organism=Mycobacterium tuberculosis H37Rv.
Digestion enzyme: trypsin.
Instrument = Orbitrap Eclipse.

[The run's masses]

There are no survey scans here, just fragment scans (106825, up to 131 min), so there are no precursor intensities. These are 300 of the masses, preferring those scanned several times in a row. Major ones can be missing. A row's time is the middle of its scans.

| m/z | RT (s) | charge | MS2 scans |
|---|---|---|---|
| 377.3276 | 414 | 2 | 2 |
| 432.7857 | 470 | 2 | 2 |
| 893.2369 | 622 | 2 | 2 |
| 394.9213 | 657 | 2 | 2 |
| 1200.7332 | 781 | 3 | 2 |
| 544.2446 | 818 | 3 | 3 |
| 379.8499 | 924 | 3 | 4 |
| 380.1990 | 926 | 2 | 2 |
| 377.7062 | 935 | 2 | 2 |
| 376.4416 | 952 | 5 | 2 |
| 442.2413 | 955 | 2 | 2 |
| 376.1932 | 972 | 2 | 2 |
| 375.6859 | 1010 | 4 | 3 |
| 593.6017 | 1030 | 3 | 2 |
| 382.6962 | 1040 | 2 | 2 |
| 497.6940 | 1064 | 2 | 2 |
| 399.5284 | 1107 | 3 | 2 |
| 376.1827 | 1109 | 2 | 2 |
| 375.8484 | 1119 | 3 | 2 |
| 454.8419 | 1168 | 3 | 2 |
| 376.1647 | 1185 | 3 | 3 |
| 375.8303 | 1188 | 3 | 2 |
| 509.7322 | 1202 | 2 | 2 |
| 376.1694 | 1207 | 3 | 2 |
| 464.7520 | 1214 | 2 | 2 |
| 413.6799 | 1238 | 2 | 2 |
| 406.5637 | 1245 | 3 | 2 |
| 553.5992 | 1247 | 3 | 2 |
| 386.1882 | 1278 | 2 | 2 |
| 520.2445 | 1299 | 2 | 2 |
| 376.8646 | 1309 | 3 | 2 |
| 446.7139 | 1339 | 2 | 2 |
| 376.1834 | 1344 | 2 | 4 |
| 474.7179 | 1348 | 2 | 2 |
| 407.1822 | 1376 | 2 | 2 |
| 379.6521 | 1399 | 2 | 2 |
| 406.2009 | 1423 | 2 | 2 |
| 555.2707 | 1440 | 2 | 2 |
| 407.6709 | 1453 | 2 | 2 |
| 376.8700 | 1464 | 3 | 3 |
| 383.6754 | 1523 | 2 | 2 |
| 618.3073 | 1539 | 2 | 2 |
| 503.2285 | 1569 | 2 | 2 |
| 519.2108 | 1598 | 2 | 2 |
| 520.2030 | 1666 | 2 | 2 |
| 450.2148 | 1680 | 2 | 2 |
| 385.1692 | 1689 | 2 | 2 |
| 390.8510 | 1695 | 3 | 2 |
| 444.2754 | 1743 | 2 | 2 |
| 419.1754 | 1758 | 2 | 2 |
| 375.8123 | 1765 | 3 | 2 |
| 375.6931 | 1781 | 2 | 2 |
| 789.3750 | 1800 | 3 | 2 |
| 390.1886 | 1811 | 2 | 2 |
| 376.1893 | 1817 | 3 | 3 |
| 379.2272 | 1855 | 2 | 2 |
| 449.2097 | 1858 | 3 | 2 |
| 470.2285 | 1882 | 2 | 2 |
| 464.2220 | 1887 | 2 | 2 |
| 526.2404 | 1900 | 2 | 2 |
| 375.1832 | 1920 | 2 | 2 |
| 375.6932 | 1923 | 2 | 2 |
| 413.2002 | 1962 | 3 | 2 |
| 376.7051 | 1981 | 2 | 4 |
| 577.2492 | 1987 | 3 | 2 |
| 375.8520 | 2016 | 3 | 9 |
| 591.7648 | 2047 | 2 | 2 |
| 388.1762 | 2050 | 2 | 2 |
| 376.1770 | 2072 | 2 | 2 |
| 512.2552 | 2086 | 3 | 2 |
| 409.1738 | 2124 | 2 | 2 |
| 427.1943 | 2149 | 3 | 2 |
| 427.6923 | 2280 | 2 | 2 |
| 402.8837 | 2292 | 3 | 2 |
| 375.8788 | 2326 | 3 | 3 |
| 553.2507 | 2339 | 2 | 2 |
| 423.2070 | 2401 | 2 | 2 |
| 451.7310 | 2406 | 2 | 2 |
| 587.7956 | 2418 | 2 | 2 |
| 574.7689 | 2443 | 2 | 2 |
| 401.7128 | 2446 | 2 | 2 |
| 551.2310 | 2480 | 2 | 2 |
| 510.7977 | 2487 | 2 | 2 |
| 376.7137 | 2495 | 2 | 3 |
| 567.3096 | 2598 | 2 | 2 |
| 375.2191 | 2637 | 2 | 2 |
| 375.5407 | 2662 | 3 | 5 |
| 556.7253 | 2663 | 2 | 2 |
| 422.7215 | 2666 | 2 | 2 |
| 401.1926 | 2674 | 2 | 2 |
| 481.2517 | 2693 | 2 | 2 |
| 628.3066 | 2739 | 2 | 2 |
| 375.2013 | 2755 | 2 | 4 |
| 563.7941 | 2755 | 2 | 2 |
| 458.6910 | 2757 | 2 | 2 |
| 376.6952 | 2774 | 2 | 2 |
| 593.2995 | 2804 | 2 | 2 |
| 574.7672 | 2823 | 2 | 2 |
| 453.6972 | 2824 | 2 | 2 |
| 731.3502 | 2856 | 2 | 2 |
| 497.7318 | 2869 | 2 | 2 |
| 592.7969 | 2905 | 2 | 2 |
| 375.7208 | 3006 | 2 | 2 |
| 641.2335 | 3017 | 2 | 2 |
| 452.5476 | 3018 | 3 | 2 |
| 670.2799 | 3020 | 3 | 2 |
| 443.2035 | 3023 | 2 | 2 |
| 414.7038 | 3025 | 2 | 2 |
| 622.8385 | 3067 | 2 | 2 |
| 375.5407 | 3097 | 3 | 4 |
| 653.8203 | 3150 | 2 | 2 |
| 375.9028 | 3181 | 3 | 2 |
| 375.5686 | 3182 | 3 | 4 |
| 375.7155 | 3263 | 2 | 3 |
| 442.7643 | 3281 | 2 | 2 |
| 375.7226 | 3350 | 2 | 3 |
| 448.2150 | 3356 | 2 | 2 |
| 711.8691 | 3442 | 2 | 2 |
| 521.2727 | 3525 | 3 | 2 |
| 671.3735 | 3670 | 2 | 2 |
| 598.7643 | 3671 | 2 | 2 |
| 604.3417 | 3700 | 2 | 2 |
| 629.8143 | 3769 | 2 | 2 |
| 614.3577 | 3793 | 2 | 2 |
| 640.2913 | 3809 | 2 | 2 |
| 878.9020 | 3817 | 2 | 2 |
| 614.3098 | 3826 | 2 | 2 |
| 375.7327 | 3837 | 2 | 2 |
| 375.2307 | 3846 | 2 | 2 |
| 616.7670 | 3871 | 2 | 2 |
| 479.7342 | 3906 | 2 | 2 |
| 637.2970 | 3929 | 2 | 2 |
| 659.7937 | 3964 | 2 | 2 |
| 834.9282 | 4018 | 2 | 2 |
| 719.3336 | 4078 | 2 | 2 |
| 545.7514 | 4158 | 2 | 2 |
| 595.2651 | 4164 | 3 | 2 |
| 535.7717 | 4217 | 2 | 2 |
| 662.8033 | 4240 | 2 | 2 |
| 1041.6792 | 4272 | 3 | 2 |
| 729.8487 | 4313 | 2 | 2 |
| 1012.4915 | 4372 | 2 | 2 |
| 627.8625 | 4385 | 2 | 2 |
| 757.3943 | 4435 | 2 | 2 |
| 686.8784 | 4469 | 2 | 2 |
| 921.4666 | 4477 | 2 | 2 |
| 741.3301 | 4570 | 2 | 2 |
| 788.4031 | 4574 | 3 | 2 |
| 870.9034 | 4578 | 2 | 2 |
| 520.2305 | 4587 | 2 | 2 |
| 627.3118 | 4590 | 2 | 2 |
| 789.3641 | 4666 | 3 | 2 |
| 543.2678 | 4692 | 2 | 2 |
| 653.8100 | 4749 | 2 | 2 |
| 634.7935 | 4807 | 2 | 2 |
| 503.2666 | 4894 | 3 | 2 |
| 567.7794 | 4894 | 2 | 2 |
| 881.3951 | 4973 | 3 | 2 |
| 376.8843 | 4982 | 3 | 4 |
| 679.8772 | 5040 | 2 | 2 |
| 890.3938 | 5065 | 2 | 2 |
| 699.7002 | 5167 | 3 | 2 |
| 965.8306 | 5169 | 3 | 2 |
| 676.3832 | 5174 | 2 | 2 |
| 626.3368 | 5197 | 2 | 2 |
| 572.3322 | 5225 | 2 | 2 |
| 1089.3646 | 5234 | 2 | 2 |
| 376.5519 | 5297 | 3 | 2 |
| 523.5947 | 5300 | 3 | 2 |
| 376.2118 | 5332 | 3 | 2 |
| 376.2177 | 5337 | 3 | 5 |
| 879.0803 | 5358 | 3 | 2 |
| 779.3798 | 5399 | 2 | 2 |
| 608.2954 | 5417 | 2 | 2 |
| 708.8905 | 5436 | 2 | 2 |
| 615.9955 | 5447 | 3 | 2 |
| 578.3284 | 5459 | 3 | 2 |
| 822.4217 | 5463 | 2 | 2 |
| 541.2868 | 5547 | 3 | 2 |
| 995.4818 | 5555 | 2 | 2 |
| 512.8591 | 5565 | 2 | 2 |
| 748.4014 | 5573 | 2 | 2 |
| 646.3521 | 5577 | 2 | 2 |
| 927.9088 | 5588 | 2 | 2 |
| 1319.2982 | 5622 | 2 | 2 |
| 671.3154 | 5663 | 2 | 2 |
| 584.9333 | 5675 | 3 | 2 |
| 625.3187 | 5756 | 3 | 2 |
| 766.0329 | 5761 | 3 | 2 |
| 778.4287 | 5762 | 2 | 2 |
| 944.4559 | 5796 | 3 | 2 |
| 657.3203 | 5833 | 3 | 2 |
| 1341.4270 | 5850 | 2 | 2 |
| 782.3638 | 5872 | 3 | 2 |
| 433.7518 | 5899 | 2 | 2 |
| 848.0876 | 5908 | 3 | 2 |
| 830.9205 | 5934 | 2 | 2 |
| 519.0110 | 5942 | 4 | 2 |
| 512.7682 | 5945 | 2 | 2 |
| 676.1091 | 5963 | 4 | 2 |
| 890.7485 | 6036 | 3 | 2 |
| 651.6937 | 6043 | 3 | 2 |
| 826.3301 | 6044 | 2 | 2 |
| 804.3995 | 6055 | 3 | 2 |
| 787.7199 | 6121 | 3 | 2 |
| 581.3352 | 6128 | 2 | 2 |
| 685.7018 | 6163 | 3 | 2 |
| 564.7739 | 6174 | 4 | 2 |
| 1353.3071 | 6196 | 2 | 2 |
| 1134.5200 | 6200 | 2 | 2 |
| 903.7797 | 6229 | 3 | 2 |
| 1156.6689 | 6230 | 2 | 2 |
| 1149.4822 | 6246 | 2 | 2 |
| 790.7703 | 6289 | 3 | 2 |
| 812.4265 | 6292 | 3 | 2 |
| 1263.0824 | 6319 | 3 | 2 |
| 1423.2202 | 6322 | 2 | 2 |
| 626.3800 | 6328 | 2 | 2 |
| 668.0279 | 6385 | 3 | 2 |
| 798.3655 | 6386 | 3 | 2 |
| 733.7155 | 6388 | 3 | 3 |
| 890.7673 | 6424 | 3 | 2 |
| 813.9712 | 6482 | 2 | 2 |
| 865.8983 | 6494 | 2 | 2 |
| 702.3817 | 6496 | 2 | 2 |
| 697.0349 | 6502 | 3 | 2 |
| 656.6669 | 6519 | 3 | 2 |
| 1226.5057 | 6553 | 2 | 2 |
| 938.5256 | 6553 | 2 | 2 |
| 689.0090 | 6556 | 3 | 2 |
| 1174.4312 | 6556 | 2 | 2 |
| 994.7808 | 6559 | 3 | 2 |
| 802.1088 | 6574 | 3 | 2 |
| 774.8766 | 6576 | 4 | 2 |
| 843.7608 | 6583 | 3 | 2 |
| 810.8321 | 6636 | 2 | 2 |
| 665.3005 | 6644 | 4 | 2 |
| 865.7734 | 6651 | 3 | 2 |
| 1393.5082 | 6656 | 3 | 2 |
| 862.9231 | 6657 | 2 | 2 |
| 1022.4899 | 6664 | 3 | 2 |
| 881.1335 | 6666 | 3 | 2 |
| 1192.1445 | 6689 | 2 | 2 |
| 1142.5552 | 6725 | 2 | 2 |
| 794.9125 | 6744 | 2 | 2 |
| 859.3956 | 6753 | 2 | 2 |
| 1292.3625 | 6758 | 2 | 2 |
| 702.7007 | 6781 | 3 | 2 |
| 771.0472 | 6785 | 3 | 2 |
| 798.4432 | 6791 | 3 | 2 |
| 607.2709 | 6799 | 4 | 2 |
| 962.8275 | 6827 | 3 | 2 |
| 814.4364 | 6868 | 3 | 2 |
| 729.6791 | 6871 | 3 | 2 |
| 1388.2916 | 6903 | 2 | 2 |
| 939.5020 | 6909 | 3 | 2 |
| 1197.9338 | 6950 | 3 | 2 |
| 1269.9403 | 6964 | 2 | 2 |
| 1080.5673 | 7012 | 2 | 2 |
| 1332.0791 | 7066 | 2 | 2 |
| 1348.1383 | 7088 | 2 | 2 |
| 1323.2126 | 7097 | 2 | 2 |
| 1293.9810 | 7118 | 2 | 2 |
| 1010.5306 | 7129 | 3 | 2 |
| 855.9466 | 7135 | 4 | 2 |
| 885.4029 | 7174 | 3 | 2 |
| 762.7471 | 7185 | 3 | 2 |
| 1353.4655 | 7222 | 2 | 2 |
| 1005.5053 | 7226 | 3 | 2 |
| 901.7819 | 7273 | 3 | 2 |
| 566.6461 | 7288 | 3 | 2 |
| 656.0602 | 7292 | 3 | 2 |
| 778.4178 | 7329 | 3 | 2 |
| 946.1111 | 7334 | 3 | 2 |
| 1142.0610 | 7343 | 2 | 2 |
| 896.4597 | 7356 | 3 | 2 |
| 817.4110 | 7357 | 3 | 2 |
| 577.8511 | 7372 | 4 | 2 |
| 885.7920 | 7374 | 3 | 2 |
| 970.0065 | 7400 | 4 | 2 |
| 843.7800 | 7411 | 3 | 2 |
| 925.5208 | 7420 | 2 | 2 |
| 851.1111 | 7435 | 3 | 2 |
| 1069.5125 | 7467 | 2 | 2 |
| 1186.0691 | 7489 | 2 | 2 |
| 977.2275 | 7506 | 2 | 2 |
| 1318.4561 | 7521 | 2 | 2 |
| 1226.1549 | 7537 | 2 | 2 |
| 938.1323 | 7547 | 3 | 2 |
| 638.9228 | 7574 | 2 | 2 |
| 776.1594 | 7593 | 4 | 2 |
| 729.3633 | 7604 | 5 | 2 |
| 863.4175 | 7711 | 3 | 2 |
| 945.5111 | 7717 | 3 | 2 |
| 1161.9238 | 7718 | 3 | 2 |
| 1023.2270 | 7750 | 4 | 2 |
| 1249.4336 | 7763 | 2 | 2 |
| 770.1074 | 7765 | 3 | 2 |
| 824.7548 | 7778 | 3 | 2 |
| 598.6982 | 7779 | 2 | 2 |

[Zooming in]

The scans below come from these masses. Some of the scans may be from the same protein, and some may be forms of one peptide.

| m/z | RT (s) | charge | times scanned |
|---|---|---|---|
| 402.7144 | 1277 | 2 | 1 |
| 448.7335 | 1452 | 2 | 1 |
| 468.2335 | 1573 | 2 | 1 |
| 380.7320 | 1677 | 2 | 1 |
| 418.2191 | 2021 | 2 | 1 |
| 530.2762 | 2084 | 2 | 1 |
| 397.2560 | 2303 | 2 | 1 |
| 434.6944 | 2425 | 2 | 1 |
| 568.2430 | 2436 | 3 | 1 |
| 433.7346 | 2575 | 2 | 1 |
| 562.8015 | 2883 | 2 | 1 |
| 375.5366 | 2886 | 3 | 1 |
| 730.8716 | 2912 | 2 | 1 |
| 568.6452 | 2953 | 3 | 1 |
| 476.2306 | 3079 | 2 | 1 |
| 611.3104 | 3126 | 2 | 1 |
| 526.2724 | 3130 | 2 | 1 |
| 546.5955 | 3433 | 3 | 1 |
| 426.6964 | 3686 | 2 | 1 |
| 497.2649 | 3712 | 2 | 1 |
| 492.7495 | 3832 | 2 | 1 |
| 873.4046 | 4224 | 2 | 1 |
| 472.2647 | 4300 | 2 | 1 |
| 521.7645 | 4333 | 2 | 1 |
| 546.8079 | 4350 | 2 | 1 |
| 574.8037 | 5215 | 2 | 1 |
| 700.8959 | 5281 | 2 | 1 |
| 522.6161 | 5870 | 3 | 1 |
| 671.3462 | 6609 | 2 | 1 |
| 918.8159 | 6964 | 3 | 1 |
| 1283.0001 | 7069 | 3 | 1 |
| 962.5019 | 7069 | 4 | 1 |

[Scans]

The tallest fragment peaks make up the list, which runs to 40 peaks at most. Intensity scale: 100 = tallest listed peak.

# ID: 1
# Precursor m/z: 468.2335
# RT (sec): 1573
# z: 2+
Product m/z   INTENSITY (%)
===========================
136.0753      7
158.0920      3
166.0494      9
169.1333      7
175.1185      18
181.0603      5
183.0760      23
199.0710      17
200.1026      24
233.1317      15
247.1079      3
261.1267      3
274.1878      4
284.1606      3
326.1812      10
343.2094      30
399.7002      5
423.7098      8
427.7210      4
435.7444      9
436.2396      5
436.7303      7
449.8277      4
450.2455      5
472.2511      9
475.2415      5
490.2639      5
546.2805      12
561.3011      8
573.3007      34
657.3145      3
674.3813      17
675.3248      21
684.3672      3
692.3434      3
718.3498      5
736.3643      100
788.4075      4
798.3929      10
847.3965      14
Fragment ions:
y6 736.3643
y5 573.3007
y3 343.2094
b2 200.1026
b2-NH3 183.0760
y1 175.1185
y7-NH3 847.3965
y3-NH3 326.1812
y4 472.2511
y7-H2O++ 423.7098
immonium Y 136.0753
y6-H2O 718.3498
y1-NH3 158.0920
Leading candidate: AQYTEPAR (near certain)
From: Uncharacterized protein Rv0025 (Rv0025, P9WMA1)
Probably mixed in: M[Oxidation]IEAYHR (2+), giving b2 261.1267, y3 475.2415, y4 546.2805, y5 675.3248, y6 788.4075

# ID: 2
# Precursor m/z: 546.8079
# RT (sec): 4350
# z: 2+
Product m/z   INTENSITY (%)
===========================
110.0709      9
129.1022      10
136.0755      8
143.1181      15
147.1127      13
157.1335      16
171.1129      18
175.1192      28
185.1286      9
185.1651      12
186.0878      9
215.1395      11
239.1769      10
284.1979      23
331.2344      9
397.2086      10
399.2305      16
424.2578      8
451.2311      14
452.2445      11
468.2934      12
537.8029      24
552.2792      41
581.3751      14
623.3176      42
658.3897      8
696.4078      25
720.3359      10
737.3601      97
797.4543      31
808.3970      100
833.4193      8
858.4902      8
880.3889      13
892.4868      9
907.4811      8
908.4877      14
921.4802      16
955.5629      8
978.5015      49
Fragment ions:
y7 797.4543
y6 696.4078
parent-H2O++ 537.8029
y7++ 399.2305
y5 581.3751
y1 147.1127
y4 468.2934
b4 397.2086
y1-H2O 129.1022
immonium H 110.0709
y3 331.2344
b8 833.4193
Leading candidate: [Gln->pyro-Glu]-QALTDIHALK (near certain)
From: Succinate dehydrogenase flavoprotein subunit (sdhA, O53370)
Probably mixed in: LGLANATFER (2+), giving b2 171.1129, y1 175.1192, b3 284.1979, y3 451.2311, y4 552.2792, y5 623.3176, y6 737.3601, y7 808.3970, y8 921.4802, y9 978.5015

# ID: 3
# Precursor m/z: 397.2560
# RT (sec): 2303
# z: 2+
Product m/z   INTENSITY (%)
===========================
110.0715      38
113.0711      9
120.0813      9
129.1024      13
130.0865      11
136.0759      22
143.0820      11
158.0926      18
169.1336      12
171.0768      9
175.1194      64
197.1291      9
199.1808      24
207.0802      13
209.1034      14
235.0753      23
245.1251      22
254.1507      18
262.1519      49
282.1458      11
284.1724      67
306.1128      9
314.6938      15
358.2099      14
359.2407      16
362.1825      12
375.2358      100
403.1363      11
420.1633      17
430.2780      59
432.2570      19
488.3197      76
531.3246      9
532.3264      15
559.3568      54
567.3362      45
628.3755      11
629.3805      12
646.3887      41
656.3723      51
Fragment ions:
y5++ 284.1724
y1 175.1194
y4 430.2780
y5 567.3362
immonium H 110.0715
a2 199.1808
y1-NH3 158.0926
y3 359.2407
Leading candidate: LIHAALR (very likely)
From: Uncharacterized protein Rv0887c (Rv0887c, P9WKQ3)
Probably mixed in: M[Oxidation]SALLSR (2+), giving b2 235.0753, y2 262.1519, b3 306.1128, y3 375.2358, y4 488.3197, y5 559.3568, y6 646.3887

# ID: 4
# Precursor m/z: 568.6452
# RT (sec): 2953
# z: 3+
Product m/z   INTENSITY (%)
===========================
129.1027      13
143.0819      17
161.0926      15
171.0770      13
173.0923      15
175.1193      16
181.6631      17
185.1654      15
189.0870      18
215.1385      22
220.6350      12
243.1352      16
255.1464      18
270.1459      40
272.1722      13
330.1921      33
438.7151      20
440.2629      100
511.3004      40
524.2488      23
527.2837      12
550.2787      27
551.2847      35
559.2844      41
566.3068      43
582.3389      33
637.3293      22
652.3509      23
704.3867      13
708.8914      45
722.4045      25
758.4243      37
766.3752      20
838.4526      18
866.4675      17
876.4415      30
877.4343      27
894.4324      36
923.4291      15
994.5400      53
Fragment ions:
y4 440.2629
b10 994.5400
y14++ 708.8914
y11++ 566.3068
y5 511.3004
b3-H2O 270.1459
y15++ 758.4243
y6 582.3389
y13++ 652.3509
IT internal 215.1385
b2 189.0870
y2-NH3 255.1464
y8 838.4526
b9 866.4675
AA internal 143.0819
y1 175.1193
TA internal 173.0923
a2 161.0926
y2 272.1722
b2-H2O 171.0770
y4++ 220.6350
Leading candidate: STVITAHGVQQAAPAPR (near certain)
From: Alpha-methylacyl-CoA racemase (far, I6Y8Y0)

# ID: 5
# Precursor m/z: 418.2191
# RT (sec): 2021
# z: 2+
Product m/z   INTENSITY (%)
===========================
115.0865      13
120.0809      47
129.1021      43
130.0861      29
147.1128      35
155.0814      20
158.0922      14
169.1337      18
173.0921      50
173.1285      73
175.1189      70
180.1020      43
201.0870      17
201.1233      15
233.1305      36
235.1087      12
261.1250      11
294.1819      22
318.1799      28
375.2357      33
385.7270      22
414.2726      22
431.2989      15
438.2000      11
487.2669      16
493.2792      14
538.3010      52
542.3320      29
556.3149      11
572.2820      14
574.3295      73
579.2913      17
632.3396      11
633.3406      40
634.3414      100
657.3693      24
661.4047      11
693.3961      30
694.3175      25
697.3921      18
Fragment ions:
y1 175.1189
y4 538.3010
a2 173.0921
y3 375.2357
y5++ 318.1799
b2 201.0870
y1-NH3 158.0922
Leading candidate: AEPYTVR (very likely)
From: Protein PafB (pafB, P9WIM1)

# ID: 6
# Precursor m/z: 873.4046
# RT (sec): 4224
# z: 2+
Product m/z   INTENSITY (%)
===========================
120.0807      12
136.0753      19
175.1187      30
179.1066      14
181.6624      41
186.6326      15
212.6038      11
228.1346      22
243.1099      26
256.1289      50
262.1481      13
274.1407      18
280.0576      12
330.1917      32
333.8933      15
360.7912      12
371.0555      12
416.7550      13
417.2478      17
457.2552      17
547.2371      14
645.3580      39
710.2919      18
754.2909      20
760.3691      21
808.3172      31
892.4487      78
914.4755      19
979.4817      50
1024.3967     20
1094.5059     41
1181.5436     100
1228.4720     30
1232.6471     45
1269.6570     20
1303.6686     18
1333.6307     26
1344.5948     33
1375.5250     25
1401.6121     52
Fragment ions:
y11 1181.5436
y8 892.4487
y13 1401.6121
y9 979.4817
b3-H2O 256.1289
y10 1094.5059
y12 1344.5948
y1 175.1187
VAG internal 228.1346
immonium Y 136.0753
b3 274.1407
y2 262.1481
immonium F 120.0807
Leading candidate: SSVAGYSDSPSVEAFSR (near certain)
From: Protein PafB (pafB, P9WIM1)

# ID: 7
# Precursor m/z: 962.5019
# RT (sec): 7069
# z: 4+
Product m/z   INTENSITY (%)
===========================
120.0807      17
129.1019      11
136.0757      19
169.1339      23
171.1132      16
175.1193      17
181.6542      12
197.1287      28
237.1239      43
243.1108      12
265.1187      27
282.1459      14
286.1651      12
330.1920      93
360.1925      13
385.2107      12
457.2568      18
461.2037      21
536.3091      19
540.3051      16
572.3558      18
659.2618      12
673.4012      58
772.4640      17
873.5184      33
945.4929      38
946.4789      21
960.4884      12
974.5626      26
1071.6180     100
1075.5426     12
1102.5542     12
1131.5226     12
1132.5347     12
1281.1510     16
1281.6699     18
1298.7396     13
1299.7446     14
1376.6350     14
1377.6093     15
Fragment ions:
y10 1071.6180
y6 673.4012
a2 237.1239
y8 873.5184
PV internal 197.1287
b2 265.1187
y9 974.5626
PV-CO internal 169.1339
b9 946.4789
y10++ 536.3091
immonium Y 136.0757
y5 572.3558
y7 772.4640
y1 175.1193
PVTEL internal 540.3051
LG internal 171.1132
y13 13C 1299.7446
b3-H2O 360.1925
y13 1298.7396
LGVD internal 385.2107
b10 1075.5426
PTC[Carbamidomethyl]HY internal 659.2618
Leading candidate: TYLGVDPVTELVPVYPTC[Carbamidomethyl]HYLMGGIPTTVTGQVLR (very likely)
From: Succinate dehydrogenase flavoprotein subunit (sdhA, O53370)

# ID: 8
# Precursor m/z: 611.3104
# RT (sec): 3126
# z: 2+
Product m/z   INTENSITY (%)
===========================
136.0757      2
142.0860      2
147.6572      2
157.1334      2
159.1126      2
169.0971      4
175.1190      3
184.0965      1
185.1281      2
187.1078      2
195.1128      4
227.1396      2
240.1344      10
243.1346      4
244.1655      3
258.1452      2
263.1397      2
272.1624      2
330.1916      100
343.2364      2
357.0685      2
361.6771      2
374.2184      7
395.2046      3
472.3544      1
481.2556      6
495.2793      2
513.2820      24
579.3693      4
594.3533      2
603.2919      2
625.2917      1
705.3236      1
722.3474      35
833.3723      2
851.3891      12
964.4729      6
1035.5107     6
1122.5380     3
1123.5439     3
Fragment ions:
y6 722.3474
y7 851.3891
b3-H2O 240.1344
y9 1035.5107
y8 964.4729
b2-H2O 169.0971
y3 395.2046
y1 175.1190
y10 13C 1123.5439
y10 1122.5380
a2 159.1126
immonium Y 136.0757
SAL internal 272.1624
b2 187.1078
b3 258.1452
y6++ 361.6771
y7-H2O 833.3723
y6-NH3 705.3236
y5 625.2917
Leading candidate: VSALEPTEGYR (near certain)
From: Protein PafB (pafB, P9WIM1)

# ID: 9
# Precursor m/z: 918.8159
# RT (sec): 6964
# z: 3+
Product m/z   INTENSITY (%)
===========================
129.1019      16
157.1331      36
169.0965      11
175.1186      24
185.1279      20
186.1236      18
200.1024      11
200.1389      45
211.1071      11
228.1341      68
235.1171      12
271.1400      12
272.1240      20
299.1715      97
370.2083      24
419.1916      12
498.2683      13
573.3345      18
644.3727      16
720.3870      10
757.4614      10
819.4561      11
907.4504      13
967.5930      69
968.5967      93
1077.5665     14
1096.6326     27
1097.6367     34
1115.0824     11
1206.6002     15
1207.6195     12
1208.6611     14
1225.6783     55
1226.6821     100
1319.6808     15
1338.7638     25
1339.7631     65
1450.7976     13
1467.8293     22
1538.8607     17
Fragment ions:
b3 299.1715
b12-NH3 1225.6783
a2 157.1331
b2 185.1279
y1-H2O 129.1019
y9-H2O++ 498.2683
Leading candidate: AINVEPALSPHLVVDDAASAIDFYVK (toss-up)
From: Uncharacterized protein Rv0887c (Rv0887c, P9WKQ3), if the peptide is right
Probably mixed in: NLAAQIEEPILAGLIDR (2+), giving y1 175.1186, b2 228.1341, b4 370.2083, y5 573.3345, y6 644.3727, y7 757.4614, y9 967.5930, y10 1096.6326, y12 1338.7638

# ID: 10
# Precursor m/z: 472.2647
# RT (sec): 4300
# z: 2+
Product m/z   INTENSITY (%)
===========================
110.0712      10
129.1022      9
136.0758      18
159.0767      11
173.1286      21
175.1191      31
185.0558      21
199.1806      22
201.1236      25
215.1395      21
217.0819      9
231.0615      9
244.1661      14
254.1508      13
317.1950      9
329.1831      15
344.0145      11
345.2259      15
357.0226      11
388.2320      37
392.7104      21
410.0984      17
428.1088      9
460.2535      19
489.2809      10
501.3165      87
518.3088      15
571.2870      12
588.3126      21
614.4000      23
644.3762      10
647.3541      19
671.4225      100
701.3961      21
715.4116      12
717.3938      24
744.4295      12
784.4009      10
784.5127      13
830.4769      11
Fragment ions:
y1 175.1191
y5 588.3126
y6 701.3961
a2 215.1395
y4 460.2535
y3 345.2259
y5-NH3 571.2870
Leading candidate: ELLQDLGR (very likely)
From: RNA polymerase sigma factor SigA (sigA, P9WGI1)
Probably mixed in: ASLGIIAAAR (2+), giving b2 159.0767, y3 317.1950, b4 329.1831, y4 388.2320, y5 501.3165, y6 614.4000, y7 671.4225, y8 784.5127

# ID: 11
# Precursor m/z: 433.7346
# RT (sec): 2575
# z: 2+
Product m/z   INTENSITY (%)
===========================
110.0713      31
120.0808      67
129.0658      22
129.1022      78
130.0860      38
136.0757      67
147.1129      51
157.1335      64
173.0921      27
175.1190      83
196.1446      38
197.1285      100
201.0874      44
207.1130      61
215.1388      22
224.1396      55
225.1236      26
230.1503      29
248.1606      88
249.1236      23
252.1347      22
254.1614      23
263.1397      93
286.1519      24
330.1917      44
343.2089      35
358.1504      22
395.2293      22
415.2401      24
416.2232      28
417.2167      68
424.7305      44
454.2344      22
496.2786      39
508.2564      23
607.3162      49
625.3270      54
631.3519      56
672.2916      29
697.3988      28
Fragment ions:
y2 248.1606
y1-H2O 129.1022
immonium F 120.0808
b2-H2O 224.1396
y1 147.1129
parent-H2O++ 424.7305
y4 496.2786
y1-NH3 130.0860
y2-H2O 230.1503
b2-NH3 225.1236
y3 395.2293
b4-H2O 454.2344
Leading candidate: QLETFTK (near certain)
From: Uncharacterized HTH-type transcriptional regulator Rv2912c (Rv2912c, P9WMC7)

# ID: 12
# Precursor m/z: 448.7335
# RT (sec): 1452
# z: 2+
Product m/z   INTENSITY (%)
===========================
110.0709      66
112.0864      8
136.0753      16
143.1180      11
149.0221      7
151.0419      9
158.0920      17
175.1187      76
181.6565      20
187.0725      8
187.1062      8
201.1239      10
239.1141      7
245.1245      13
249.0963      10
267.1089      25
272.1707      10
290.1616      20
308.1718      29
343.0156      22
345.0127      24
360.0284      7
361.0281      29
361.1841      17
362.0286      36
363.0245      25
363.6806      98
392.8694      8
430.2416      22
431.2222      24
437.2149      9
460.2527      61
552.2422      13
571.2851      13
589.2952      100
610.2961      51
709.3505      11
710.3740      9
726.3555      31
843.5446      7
Fragment ions:
y5 589.2952
y6++ 363.6806
y1 175.1187
immonium H 110.0709
y4 460.2527
y6 726.3555
b3 308.1718
HE internal 267.1089
b3-H2O 290.1616
y1-NH3 158.0920
y3 361.1841
y5-H2O 571.2851
a2 143.1180
HE-H2O internal 249.0963
b4 437.2149
AD internal 187.0725
immonium R-NH3 112.0864
HE-CO internal 239.1141
Leading candidate: GLHEVADR (near certain)
From: Possible bifunctional enzyme: 2-hydroxyhepta-2,4-diene-1,7-dioate isomerase (HHDD isomerase) + cyclase/dehydrase (Rv0939, O86346)

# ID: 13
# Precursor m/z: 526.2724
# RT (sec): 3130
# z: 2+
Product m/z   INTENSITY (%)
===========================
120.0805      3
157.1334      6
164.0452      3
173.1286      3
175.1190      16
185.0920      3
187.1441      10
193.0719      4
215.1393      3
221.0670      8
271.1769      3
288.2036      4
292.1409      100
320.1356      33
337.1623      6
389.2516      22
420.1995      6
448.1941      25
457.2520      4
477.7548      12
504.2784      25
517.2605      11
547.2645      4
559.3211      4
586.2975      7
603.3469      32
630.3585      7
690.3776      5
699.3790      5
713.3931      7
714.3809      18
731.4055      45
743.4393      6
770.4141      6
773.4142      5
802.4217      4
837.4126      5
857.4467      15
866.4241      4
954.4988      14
Fragment ions:
b6 603.3469
b5 504.2784
y1 175.1190
parent-H2O++ 517.2605
a2 157.1334
Leading candidate: IAVGYVC[Carbamidomethyl]NR (toss-up)
From: Uncharacterized protein (A4S10_03896, A0A0E9A7A4), if the peptide is right

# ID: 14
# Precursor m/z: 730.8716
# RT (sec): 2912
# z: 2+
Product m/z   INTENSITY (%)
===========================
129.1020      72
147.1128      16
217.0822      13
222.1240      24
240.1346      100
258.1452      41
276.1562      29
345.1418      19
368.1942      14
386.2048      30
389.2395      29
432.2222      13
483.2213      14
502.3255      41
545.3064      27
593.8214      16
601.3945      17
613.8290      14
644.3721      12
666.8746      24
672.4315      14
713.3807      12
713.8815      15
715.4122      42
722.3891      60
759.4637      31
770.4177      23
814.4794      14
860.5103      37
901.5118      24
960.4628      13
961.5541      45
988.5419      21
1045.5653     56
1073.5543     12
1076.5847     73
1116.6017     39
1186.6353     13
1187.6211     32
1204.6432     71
Fragment ions:
y10 1045.5653
y6 715.4122
y11 1116.6017
y4 545.3064
y8 901.5118
y9 988.5419
b3 345.1418
y7 814.4794
y12-H2O++ 613.8290
b2 217.0822
y3 432.2222
y5 644.3721
Leading candidate: SEQAGSSVAVIQER (near certain)
From: Uncharacterized protein Rv0025 (Rv0025, P9WMA1)
Probably mixed in: EKQDTTSAVLLEK (2+), giving y1 147.1128, b2 258.1452, y2 276.1562, b3 386.2048, y3 389.2395, y4 502.3255, y5 601.3945, y6 672.4315, y7 759.4637, y8 860.5103, b9 960.4628, y9 961.5541, b10 1073.5543, y10 1076.5847, b11 1186.6353, y11 1204.6432

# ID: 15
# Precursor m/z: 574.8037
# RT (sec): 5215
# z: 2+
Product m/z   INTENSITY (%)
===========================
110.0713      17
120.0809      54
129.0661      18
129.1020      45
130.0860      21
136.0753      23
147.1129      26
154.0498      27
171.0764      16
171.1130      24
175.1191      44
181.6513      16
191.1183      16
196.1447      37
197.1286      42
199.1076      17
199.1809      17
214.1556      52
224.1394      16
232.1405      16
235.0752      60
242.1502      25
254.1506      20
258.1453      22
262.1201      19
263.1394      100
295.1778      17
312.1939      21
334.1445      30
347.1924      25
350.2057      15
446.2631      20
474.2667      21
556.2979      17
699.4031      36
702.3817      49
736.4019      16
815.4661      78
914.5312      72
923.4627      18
Fragment ions:
y7 815.4661
y8 914.5312
b2 235.0752
y6 702.3817
y1 175.1191
b3 334.1445
y4 474.2667
y2 232.1405
b2-CH4SO 171.0764
Leading candidate: SM[Oxidation]VLEVLEGR (near certain)
From: Succinate dehydrogenase flavoprotein subunit (sdhA, O53370)

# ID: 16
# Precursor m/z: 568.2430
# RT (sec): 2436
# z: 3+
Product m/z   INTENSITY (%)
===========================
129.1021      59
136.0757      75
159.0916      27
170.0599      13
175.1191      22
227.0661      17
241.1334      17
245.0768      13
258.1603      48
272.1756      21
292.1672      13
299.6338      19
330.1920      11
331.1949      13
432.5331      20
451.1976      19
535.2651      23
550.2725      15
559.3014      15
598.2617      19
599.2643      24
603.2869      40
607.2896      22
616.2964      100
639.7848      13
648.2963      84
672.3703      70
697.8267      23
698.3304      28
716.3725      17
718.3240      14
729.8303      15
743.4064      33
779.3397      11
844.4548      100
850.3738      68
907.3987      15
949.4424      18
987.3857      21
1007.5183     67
Fragment ions:
y10-CH4SO++ 616.2964
y10++ 648.2963
immonium Y 136.0757
y5 698.3304
y4 599.2643
y4-CH4SO 535.2651
y11-CH4SO++ 697.8267
y1 175.1191
b8-H2O 987.3857
y10+++ 432.5331
PNRDD internal 598.2617
b2-H2O 227.0661
y11++ 729.8303
y10-NH3++ 639.7848
b2 245.0768
Leading candidate: EDYPNRDDVNYM[Oxidation]R (very likely)
From: Succinate dehydrogenase flavoprotein subunit (sdhA, O53370)
Probably mixed in: KYTAPEISAR (2+), giving b2 292.1672, y6 672.3703, y7 743.4064, y8 844.4548, y9 1007.5183

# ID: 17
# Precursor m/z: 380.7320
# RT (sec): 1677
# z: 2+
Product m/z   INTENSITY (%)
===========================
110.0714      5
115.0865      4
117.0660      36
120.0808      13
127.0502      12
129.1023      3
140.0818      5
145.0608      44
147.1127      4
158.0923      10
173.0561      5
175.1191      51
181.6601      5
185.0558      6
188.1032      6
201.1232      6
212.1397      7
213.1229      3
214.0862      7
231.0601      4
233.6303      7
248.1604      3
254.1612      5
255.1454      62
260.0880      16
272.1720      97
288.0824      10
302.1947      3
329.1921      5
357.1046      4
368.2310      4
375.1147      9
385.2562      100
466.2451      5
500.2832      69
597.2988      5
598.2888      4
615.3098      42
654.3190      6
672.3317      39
Fragment ions: no assignments
Leading candidate: none found

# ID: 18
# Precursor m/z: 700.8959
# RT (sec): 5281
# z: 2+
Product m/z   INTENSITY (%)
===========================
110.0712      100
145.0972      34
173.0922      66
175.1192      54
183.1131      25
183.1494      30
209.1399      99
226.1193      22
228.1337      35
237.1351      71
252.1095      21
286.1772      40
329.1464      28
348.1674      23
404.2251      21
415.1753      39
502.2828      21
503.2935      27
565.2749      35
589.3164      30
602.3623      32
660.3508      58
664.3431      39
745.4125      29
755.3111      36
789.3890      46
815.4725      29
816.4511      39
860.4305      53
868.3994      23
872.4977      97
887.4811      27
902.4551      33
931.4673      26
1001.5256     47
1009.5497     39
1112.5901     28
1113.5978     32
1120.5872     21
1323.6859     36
Fragment ions: no assignments
Leading candidate: no peptide assigned
A peptide near this m/z would explain some peaks: NHYPQDIEATAAEASPMVR (3+), giving y1 175.1192, b2 252.1095, b3 415.1753, y4 502.2828, y5 589.3164, y6 660.3508, b6 755.3111, y7 789.3890, y8 860.4305, b7 868.3994, y9 931.4673

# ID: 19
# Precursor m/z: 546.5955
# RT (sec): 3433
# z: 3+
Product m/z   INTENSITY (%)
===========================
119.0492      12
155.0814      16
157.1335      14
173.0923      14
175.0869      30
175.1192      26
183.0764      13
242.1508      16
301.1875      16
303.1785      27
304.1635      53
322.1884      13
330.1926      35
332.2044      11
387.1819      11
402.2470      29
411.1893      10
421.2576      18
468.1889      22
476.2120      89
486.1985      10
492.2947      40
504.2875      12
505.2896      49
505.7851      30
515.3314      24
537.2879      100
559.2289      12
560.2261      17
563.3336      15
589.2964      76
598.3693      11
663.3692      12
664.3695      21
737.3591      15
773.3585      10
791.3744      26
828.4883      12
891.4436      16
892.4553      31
Fragment ions:
y4 492.2947
y1 175.1192
y3 421.2576
b3 242.1508
y5 563.3336
y2 322.1884
Leading candidate: GALQQSM[Oxidation]DNNAAVFR (very likely)
From: Succinate dehydrogenase flavoprotein subunit (sdhA, O53370)

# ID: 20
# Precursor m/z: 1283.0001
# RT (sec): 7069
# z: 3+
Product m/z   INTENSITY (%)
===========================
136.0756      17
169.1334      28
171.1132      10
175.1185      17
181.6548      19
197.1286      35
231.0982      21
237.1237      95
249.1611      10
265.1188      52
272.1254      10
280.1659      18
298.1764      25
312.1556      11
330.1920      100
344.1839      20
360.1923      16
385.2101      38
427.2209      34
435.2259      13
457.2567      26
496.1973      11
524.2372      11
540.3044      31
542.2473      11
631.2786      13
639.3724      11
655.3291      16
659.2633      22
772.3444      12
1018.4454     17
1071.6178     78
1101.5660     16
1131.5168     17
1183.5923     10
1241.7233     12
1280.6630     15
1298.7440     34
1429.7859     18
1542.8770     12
The same neutral mass as scan 7, at another charge and at about the same time. Shared peaks include that scan's b2, y1, y10 and y13.
Fragment ions:
a2 237.1237
y10 1071.6178
b2 265.1188
LGVD internal 385.2101
y13 1298.7440
PVTE internal 427.2209
PVTEL internal 540.3044
PVT internal 298.1764
PTC[Carbamidomethyl]HY internal 659.2633
TEL internal 344.1839
y14 1429.7859
PVT-H2O internal 280.1659
y1 175.1185
immonium Y 136.0756
b3-H2O 360.1923
y23++ 1280.6630
b4 435.2259
PTC[Carbamidomethyl]HYL internal 772.3444
y12 1241.7233
y15 1542.8770
VDP internal 312.1556
PTC[Carbamidomethyl]H internal 496.1973
PVTELV internal 639.3724
GVD internal 272.1254
Leading candidate: TYLGVDPVTELVPVYPTC[Carbamidomethyl]HYLMGGIPTTVTGQVLR (very likely)
From: Succinate dehydrogenase flavoprotein subunit (sdhA, O53370)

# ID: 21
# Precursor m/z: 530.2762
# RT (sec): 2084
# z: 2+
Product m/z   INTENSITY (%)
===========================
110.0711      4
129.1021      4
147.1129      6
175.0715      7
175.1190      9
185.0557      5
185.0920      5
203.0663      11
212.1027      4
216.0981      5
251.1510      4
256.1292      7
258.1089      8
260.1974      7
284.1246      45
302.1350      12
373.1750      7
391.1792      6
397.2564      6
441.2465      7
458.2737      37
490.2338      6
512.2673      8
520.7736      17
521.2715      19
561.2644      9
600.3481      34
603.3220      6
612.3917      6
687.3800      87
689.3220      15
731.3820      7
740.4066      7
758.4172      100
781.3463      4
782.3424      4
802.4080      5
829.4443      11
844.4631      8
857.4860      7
Fragment ions:
y8 758.4172
y7 687.3800
b3-H2O 284.1246
y4 458.2737
y6 600.3481
parent-H2O++ 521.2715
b3 302.1350
b2 203.0663
y1 175.1190
y8-H2O 740.4066
y9 857.4860
a2 175.0715
b4 373.1750
y4-NH3 441.2465
b2-H2O 185.0557
Leading candidate: DSVASAAPVSR (near certain)
From: Uncharacterized protein (Rv2137c, O06238)
Probably mixed in: ADALQADAER (2+), giving b3 258.1089, y5 561.2644, y6 689.3220, y7 802.4080

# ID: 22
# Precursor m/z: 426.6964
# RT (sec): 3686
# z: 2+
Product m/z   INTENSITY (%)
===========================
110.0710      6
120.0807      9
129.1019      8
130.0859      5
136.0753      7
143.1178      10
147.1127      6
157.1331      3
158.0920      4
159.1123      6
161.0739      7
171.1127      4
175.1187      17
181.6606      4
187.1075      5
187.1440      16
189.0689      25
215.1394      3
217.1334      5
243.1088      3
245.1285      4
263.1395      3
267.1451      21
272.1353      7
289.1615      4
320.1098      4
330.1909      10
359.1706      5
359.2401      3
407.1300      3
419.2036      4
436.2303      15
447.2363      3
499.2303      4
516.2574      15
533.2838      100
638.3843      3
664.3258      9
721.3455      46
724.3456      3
Fragment ions:
y4 533.2838
y6 721.3455
b2 189.0689
y4++ 267.1451
y1 175.1187
y4-NH3 516.2574
y3 436.2303
y5 664.3258
immonium F 120.0807
a2 161.0739
y2-NH3 272.1353
PFN internal 359.1706
PF-CO internal 217.1334
y2 289.1615
y1-NH3 158.0920
PF internal 245.1285
y3-NH3 419.2036
b3 320.1098
Leading candidate: MGMPFNR (near certain)
From: Succinate dehydrogenase flavoprotein subunit (sdhA, O53370)

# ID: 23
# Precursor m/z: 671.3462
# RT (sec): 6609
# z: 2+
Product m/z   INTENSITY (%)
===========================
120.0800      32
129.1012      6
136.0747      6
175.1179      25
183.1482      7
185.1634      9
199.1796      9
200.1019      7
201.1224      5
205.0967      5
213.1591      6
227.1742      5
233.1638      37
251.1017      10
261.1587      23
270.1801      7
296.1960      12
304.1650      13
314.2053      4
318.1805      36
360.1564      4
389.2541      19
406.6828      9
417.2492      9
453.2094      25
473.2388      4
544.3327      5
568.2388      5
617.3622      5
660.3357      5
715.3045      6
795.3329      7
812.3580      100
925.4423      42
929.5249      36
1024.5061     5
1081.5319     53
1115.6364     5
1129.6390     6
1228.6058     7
Fragment ions:
y6 812.3580
y9 1081.5319
y7 925.4423
a2 233.1638
b3 318.1805
immonium F 120.0800
y1 175.1179
y3 453.2094
b2 261.1587
a4 389.2541
FGV internal 304.1650
y6++ 406.6828
b4 417.2492
VL-CO internal 185.1634
y10 1228.6058
GVL internal 270.1801
y6-NH3 795.3329
VL internal 213.1591
y5 715.3045
immonium Y 136.0747
y8 1024.5061
y4 568.2388
FG internal 205.0967
PFD internal 360.1564
LPFD internal 473.2388
Leading candidate: LFGVLPFDYDR (near certain)
From: Ligand-binding SRPBCC domain-containing protein (Rv1443c, O06816)

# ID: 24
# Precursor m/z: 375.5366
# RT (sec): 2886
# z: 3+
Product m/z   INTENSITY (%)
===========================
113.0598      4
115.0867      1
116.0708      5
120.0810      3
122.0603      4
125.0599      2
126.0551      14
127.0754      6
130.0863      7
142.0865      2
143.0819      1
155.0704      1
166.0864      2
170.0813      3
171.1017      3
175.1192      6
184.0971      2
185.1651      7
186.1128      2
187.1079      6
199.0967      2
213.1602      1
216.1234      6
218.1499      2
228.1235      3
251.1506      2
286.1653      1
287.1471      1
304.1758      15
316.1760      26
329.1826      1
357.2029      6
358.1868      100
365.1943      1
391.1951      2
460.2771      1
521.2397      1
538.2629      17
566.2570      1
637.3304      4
Fragment ions:
a5 538.2629
y1-NH3 130.0863
y2 218.1499
b2 251.1506
b5 566.2570
y3-H2O 329.1826
y4 460.2771
Leading candidate: HLGEEVLEAK (very likely)
From: Succinate dehydrogenase flavoprotein subunit (sdhA, O53370)

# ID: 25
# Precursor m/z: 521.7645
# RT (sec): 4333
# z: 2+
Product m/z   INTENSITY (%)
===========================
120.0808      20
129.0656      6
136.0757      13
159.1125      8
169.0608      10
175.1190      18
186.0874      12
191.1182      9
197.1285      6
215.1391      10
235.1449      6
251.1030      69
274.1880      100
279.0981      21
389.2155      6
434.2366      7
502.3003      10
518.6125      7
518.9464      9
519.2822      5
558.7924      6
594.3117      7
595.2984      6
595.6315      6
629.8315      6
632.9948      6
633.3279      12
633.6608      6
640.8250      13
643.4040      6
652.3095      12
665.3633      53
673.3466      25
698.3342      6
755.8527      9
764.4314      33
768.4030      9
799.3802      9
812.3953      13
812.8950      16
Fragment ions:
y2 274.1880
a2 251.1030
y5 665.3633
y6 764.4314
b2 279.0981
y1 175.1190
immonium Y 136.0757
y4 502.3003
y3 389.2155
Leading candidate: DYVYIDVR (near certain)
From: Succinate dehydrogenase flavoprotein subunit (sdhA, O53370)

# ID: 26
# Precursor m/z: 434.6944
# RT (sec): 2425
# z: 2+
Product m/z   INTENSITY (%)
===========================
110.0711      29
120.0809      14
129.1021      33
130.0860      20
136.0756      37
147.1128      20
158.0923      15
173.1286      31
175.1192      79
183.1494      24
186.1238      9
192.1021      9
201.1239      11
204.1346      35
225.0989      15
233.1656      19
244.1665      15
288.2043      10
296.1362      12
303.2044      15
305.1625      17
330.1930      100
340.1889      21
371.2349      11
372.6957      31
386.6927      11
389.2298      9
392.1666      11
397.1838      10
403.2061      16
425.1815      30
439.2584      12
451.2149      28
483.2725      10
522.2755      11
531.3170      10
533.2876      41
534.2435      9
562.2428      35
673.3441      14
Fragment ions:
y1 175.1192
y4 533.2876
y1-NH3 158.0923
immonium F 120.0809
y6-CH4SO 673.3441
Leading candidate: MGM[Oxidation]PFNR (toss-up); M[Oxidation]GMPFNR (toss-up)
From: Succinate dehydrogenase flavoprotein subunit (sdhA, O53370)

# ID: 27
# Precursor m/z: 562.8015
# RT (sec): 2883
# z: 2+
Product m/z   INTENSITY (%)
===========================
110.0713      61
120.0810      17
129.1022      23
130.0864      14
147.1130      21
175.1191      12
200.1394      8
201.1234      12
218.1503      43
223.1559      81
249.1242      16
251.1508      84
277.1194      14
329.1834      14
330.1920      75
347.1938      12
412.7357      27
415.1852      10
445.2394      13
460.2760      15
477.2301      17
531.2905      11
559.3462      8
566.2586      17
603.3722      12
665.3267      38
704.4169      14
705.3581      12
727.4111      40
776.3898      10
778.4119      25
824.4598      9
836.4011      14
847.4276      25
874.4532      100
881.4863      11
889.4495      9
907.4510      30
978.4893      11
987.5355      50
Same neutral mass as scan 24, at another charge and at about the same time. Recurring here: scan 24's b2, b5, y2 and y4.
Fragment ions:
y8 874.4532
b2 251.1508
a2 223.1559
immonium H 110.0713
y9 987.5355
y2 218.1503
b6 665.3267
b8 907.4510
b7 778.4119
y1-H2O 129.1022
y1 147.1130
b5 566.2586
y4 460.2760
y1-NH3 130.0864
y3-H2O 329.1834
y2-NH3 201.1234
y3 347.1938
b9 978.4893
GEEV internal 415.1852
b8-H2O 889.4495
y5 559.3462
y2-H2O 200.1394
Leading candidate: HLGEEVLEAK (near certain)
From: Succinate dehydrogenase flavoprotein subunit (sdhA, O53370)

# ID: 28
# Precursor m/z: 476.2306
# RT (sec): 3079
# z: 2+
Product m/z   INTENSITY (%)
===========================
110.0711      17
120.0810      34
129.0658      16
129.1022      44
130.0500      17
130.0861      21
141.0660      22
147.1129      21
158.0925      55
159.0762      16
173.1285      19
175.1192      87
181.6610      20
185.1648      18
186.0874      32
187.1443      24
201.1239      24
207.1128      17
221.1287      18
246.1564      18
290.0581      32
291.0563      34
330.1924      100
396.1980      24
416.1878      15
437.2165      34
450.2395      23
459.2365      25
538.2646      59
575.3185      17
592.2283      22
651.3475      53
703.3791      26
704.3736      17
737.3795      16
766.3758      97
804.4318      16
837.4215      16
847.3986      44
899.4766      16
Fragment ions:
y6 766.3758
y1 175.1192
y4 538.2646
a2 158.0925
y5 651.3475
y3 437.2165
immonium F 120.0810
b2 186.0874
y7 837.4215
Leading candidate: NADLTFDR (near certain)
From: Possible bifunctional enzyme: 2-hydroxyhepta-2,4-diene-1,7-dioate isomerase (HHDD isomerase) + cyclase/dehydrase (Rv0939, O86346)

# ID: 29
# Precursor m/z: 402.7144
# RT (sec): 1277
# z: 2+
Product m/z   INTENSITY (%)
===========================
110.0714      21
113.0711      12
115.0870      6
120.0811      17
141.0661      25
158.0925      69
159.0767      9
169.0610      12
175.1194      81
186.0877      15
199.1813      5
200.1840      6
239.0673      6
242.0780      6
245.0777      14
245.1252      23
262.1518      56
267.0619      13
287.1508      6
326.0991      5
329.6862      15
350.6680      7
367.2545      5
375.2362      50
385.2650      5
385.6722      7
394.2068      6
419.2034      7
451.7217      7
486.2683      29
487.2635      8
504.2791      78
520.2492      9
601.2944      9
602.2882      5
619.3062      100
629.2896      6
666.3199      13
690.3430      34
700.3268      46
Fragment ions:
y1 175.1194
a2 158.0925
b2 186.0877
b2-NH3 169.0610
parent-NH3++ 394.2068
Leading candidate: QGTETIR (likely)
From: Possible conserved transmembrane protein (Rv0513, O33358), if the peptide is right

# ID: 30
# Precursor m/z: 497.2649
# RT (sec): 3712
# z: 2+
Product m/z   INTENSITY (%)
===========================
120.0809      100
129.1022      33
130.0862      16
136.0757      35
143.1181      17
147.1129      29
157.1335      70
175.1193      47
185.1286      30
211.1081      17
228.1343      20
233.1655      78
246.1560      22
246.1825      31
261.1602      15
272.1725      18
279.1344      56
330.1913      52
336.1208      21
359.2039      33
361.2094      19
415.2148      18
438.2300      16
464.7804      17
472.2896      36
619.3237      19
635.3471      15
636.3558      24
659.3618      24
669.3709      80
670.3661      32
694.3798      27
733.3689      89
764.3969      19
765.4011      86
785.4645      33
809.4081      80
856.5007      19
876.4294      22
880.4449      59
Fragment ions:
y7 809.4081
a2 157.1335
y8 880.4449
immonium Y 136.0757
y1-H2O 129.1022
y2 246.1825
b2 185.1286
y1 147.1129
y6 694.3798
DGY internal 336.1208
y3 361.2094
y1-NH3 130.0862
Leading candidate: LADGYIDVK (near certain)
From: Acyl-CoA dehydrogenase FadE27 (fadE27, I6Y3Q0)

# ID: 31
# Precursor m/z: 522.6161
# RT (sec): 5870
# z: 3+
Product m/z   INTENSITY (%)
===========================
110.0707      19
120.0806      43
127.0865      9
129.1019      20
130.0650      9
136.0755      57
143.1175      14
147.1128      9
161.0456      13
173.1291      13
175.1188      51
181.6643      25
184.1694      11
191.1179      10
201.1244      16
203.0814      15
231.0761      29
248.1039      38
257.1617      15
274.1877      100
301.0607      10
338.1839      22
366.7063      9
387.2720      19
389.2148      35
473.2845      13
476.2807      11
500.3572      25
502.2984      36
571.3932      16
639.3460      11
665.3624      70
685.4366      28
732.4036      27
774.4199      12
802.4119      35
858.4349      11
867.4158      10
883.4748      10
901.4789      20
Compared with scan 25, the neutral mass is about 523.31 Da heavier. Shared peaks include scan 25's y1, y2, y3, y4 and y5. Moved by the same mass: that scan's b2 to 802.4119 (b8 here).
Fragment ions:
y2 274.1877
y5 665.3624
immonium Y 136.0755
y1 175.1188
y4 502.2984
y3 389.2148
b8 802.4119
b9 901.4789
y2-NH3 257.1617
a8 774.4199
b7 639.3460
b9-H2O 883.4748
Leading candidate: GAGPLKDYVYIDVR (near certain)
From: Succinate dehydrogenase flavoprotein subunit (sdhA, O53370)

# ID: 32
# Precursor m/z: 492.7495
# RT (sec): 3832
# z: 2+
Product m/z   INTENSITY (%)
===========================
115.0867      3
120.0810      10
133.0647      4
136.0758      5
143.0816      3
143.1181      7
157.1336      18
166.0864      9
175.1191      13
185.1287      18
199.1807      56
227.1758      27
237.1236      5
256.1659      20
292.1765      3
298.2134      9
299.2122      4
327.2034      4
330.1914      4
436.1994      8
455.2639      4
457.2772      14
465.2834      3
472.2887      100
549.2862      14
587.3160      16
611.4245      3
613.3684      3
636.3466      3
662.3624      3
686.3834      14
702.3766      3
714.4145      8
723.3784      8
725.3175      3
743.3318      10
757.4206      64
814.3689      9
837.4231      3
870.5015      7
Fragment ions:
y1 175.1191
immonium F 120.0810
y7 723.3784
y6 636.3466
y8 837.4231
Leading candidate: FNSSFGGLR (very likely)
From: Probable membrane protein (Rv1508c, P71787)

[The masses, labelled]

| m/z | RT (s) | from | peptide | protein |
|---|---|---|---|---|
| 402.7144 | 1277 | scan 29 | QGTETIR (uncertain) | Possible conserved transmembrane protein (O33358), if the peptide is right |
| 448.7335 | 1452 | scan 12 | GLHEVADR | Possible bifunctional enzyme: 2-hydroxyhepta-2,4-diene-1,7-dioate isomerase (HHDD isomerase) + cyclase/dehydrase (O86346) |
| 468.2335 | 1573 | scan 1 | AQYTEPAR | Rv0025 |
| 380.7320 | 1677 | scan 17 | unknown | - |
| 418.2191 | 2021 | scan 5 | AEPYTVR | pafB |
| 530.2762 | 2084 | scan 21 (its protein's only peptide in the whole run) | DSVASAAPVSR | Uncharacterized protein (O06238) (rests on one peptide) |
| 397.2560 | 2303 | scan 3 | LIHAALR | Rv0887c |
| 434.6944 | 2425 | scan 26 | MGM[Oxidation]PFNR (site uncertain) | sdhA |
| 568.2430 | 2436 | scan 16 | EDYPNRDDVNYM[Oxidation]R | sdhA |
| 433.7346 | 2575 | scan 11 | QLETFTK | Rv2912c |
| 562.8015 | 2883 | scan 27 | HLGEEVLEAK | sdhA |
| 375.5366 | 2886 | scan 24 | HLGEEVLEAK | sdhA |
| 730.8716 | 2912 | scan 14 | SEQAGSSVAVIQER | Rv0025 |
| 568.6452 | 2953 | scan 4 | STVITAHGVQQAAPAPR | far |
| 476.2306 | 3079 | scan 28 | NADLTFDR | Possible bifunctional enzyme: 2-hydroxyhepta-2,4-diene-1,7-dioate isomerase (HHDD isomerase) + cyclase/dehydrase (O86346) |
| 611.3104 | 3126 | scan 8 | VSALEPTEGYR | pafB |
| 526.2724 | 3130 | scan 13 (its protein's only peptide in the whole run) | IAVGYVC[Carbamidomethyl]NR (uncertain) | Uncharacterized protein (A0A0E9A7A4), if the peptide is right (rests on one peptide) |
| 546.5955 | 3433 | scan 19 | GALQQSM[Oxidation]DNNAAVFR | sdhA |
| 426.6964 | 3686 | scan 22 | MGMPFNR | sdhA |
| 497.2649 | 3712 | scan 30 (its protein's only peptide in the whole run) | LADGYIDVK | fadE27 (rests on one peptide) |
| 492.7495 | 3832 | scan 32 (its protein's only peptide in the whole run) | FNSSFGGLR | Probable membrane protein (P71787) (rests on one peptide) |
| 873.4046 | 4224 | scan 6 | SSVAGYSDSPSVEAFSR | pafB |
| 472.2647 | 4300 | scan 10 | ELLQDLGR | sigA |
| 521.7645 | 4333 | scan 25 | DYVYIDVR | sdhA |
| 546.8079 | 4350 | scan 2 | [Gln->pyro-Glu]-QALTDIHALK | sdhA |
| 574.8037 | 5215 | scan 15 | SM[Oxidation]VLEVLEGR | sdhA |
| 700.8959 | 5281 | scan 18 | unknown | - |
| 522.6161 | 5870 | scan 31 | GAGPLKDYVYIDVR | sdhA |
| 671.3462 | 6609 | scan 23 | LFGVLPFDYDR | Ligand-binding SRPBCC domain-containing protein (O06816) |
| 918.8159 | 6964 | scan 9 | AINVEPALSPHLVVDDAASAIDFYVK (uncertain) | Rv0887c, if the peptide is right |
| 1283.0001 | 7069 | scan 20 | TYLGVDPVTELVPVYPTC[Carbamidomethyl]HYLMGGIPTTVTGQVLR | sdhA |
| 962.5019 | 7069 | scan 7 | TYLGVDPVTELVPVYPTC[Carbamidomethyl]HYLMGGIPTTVTGQVLR | sdhA |

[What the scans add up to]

- Scans 1 and 14: 2 peptides of Uncharacterized protein Rv0025 (Rv0025, P9WMA1). These scans cover residues 2-15 and 113-120 of its 120 residues.
- Scans 2, 7, 15, 16, 19, 20, 22, 24, 25, 26, 27 and 31: 9 peptides of Succinate dehydrogenase flavoprotein subunit (sdhA, O53370). These scans cover residues 100-106, 293-326, 336-370, 456-470, 477-486 and 538-550 of its 590 residues.
- Scans 5, 6 and 8: 3 peptides of Protein PafB (pafB, P9WIM1). These scans cover residues 30-46, 67-77 and 177-183 of its 332 residues.
- Scans 12 and 28: 2 peptides of Possible bifunctional enzyme: 2-hydroxyhepta-2,4-diene-1,7-dioate isomerase (HHDD isomerase) + cyclase/dehydrase (Rv0939, O86346). These scans cover residues 335-342 and 471-478 of its 644 residues.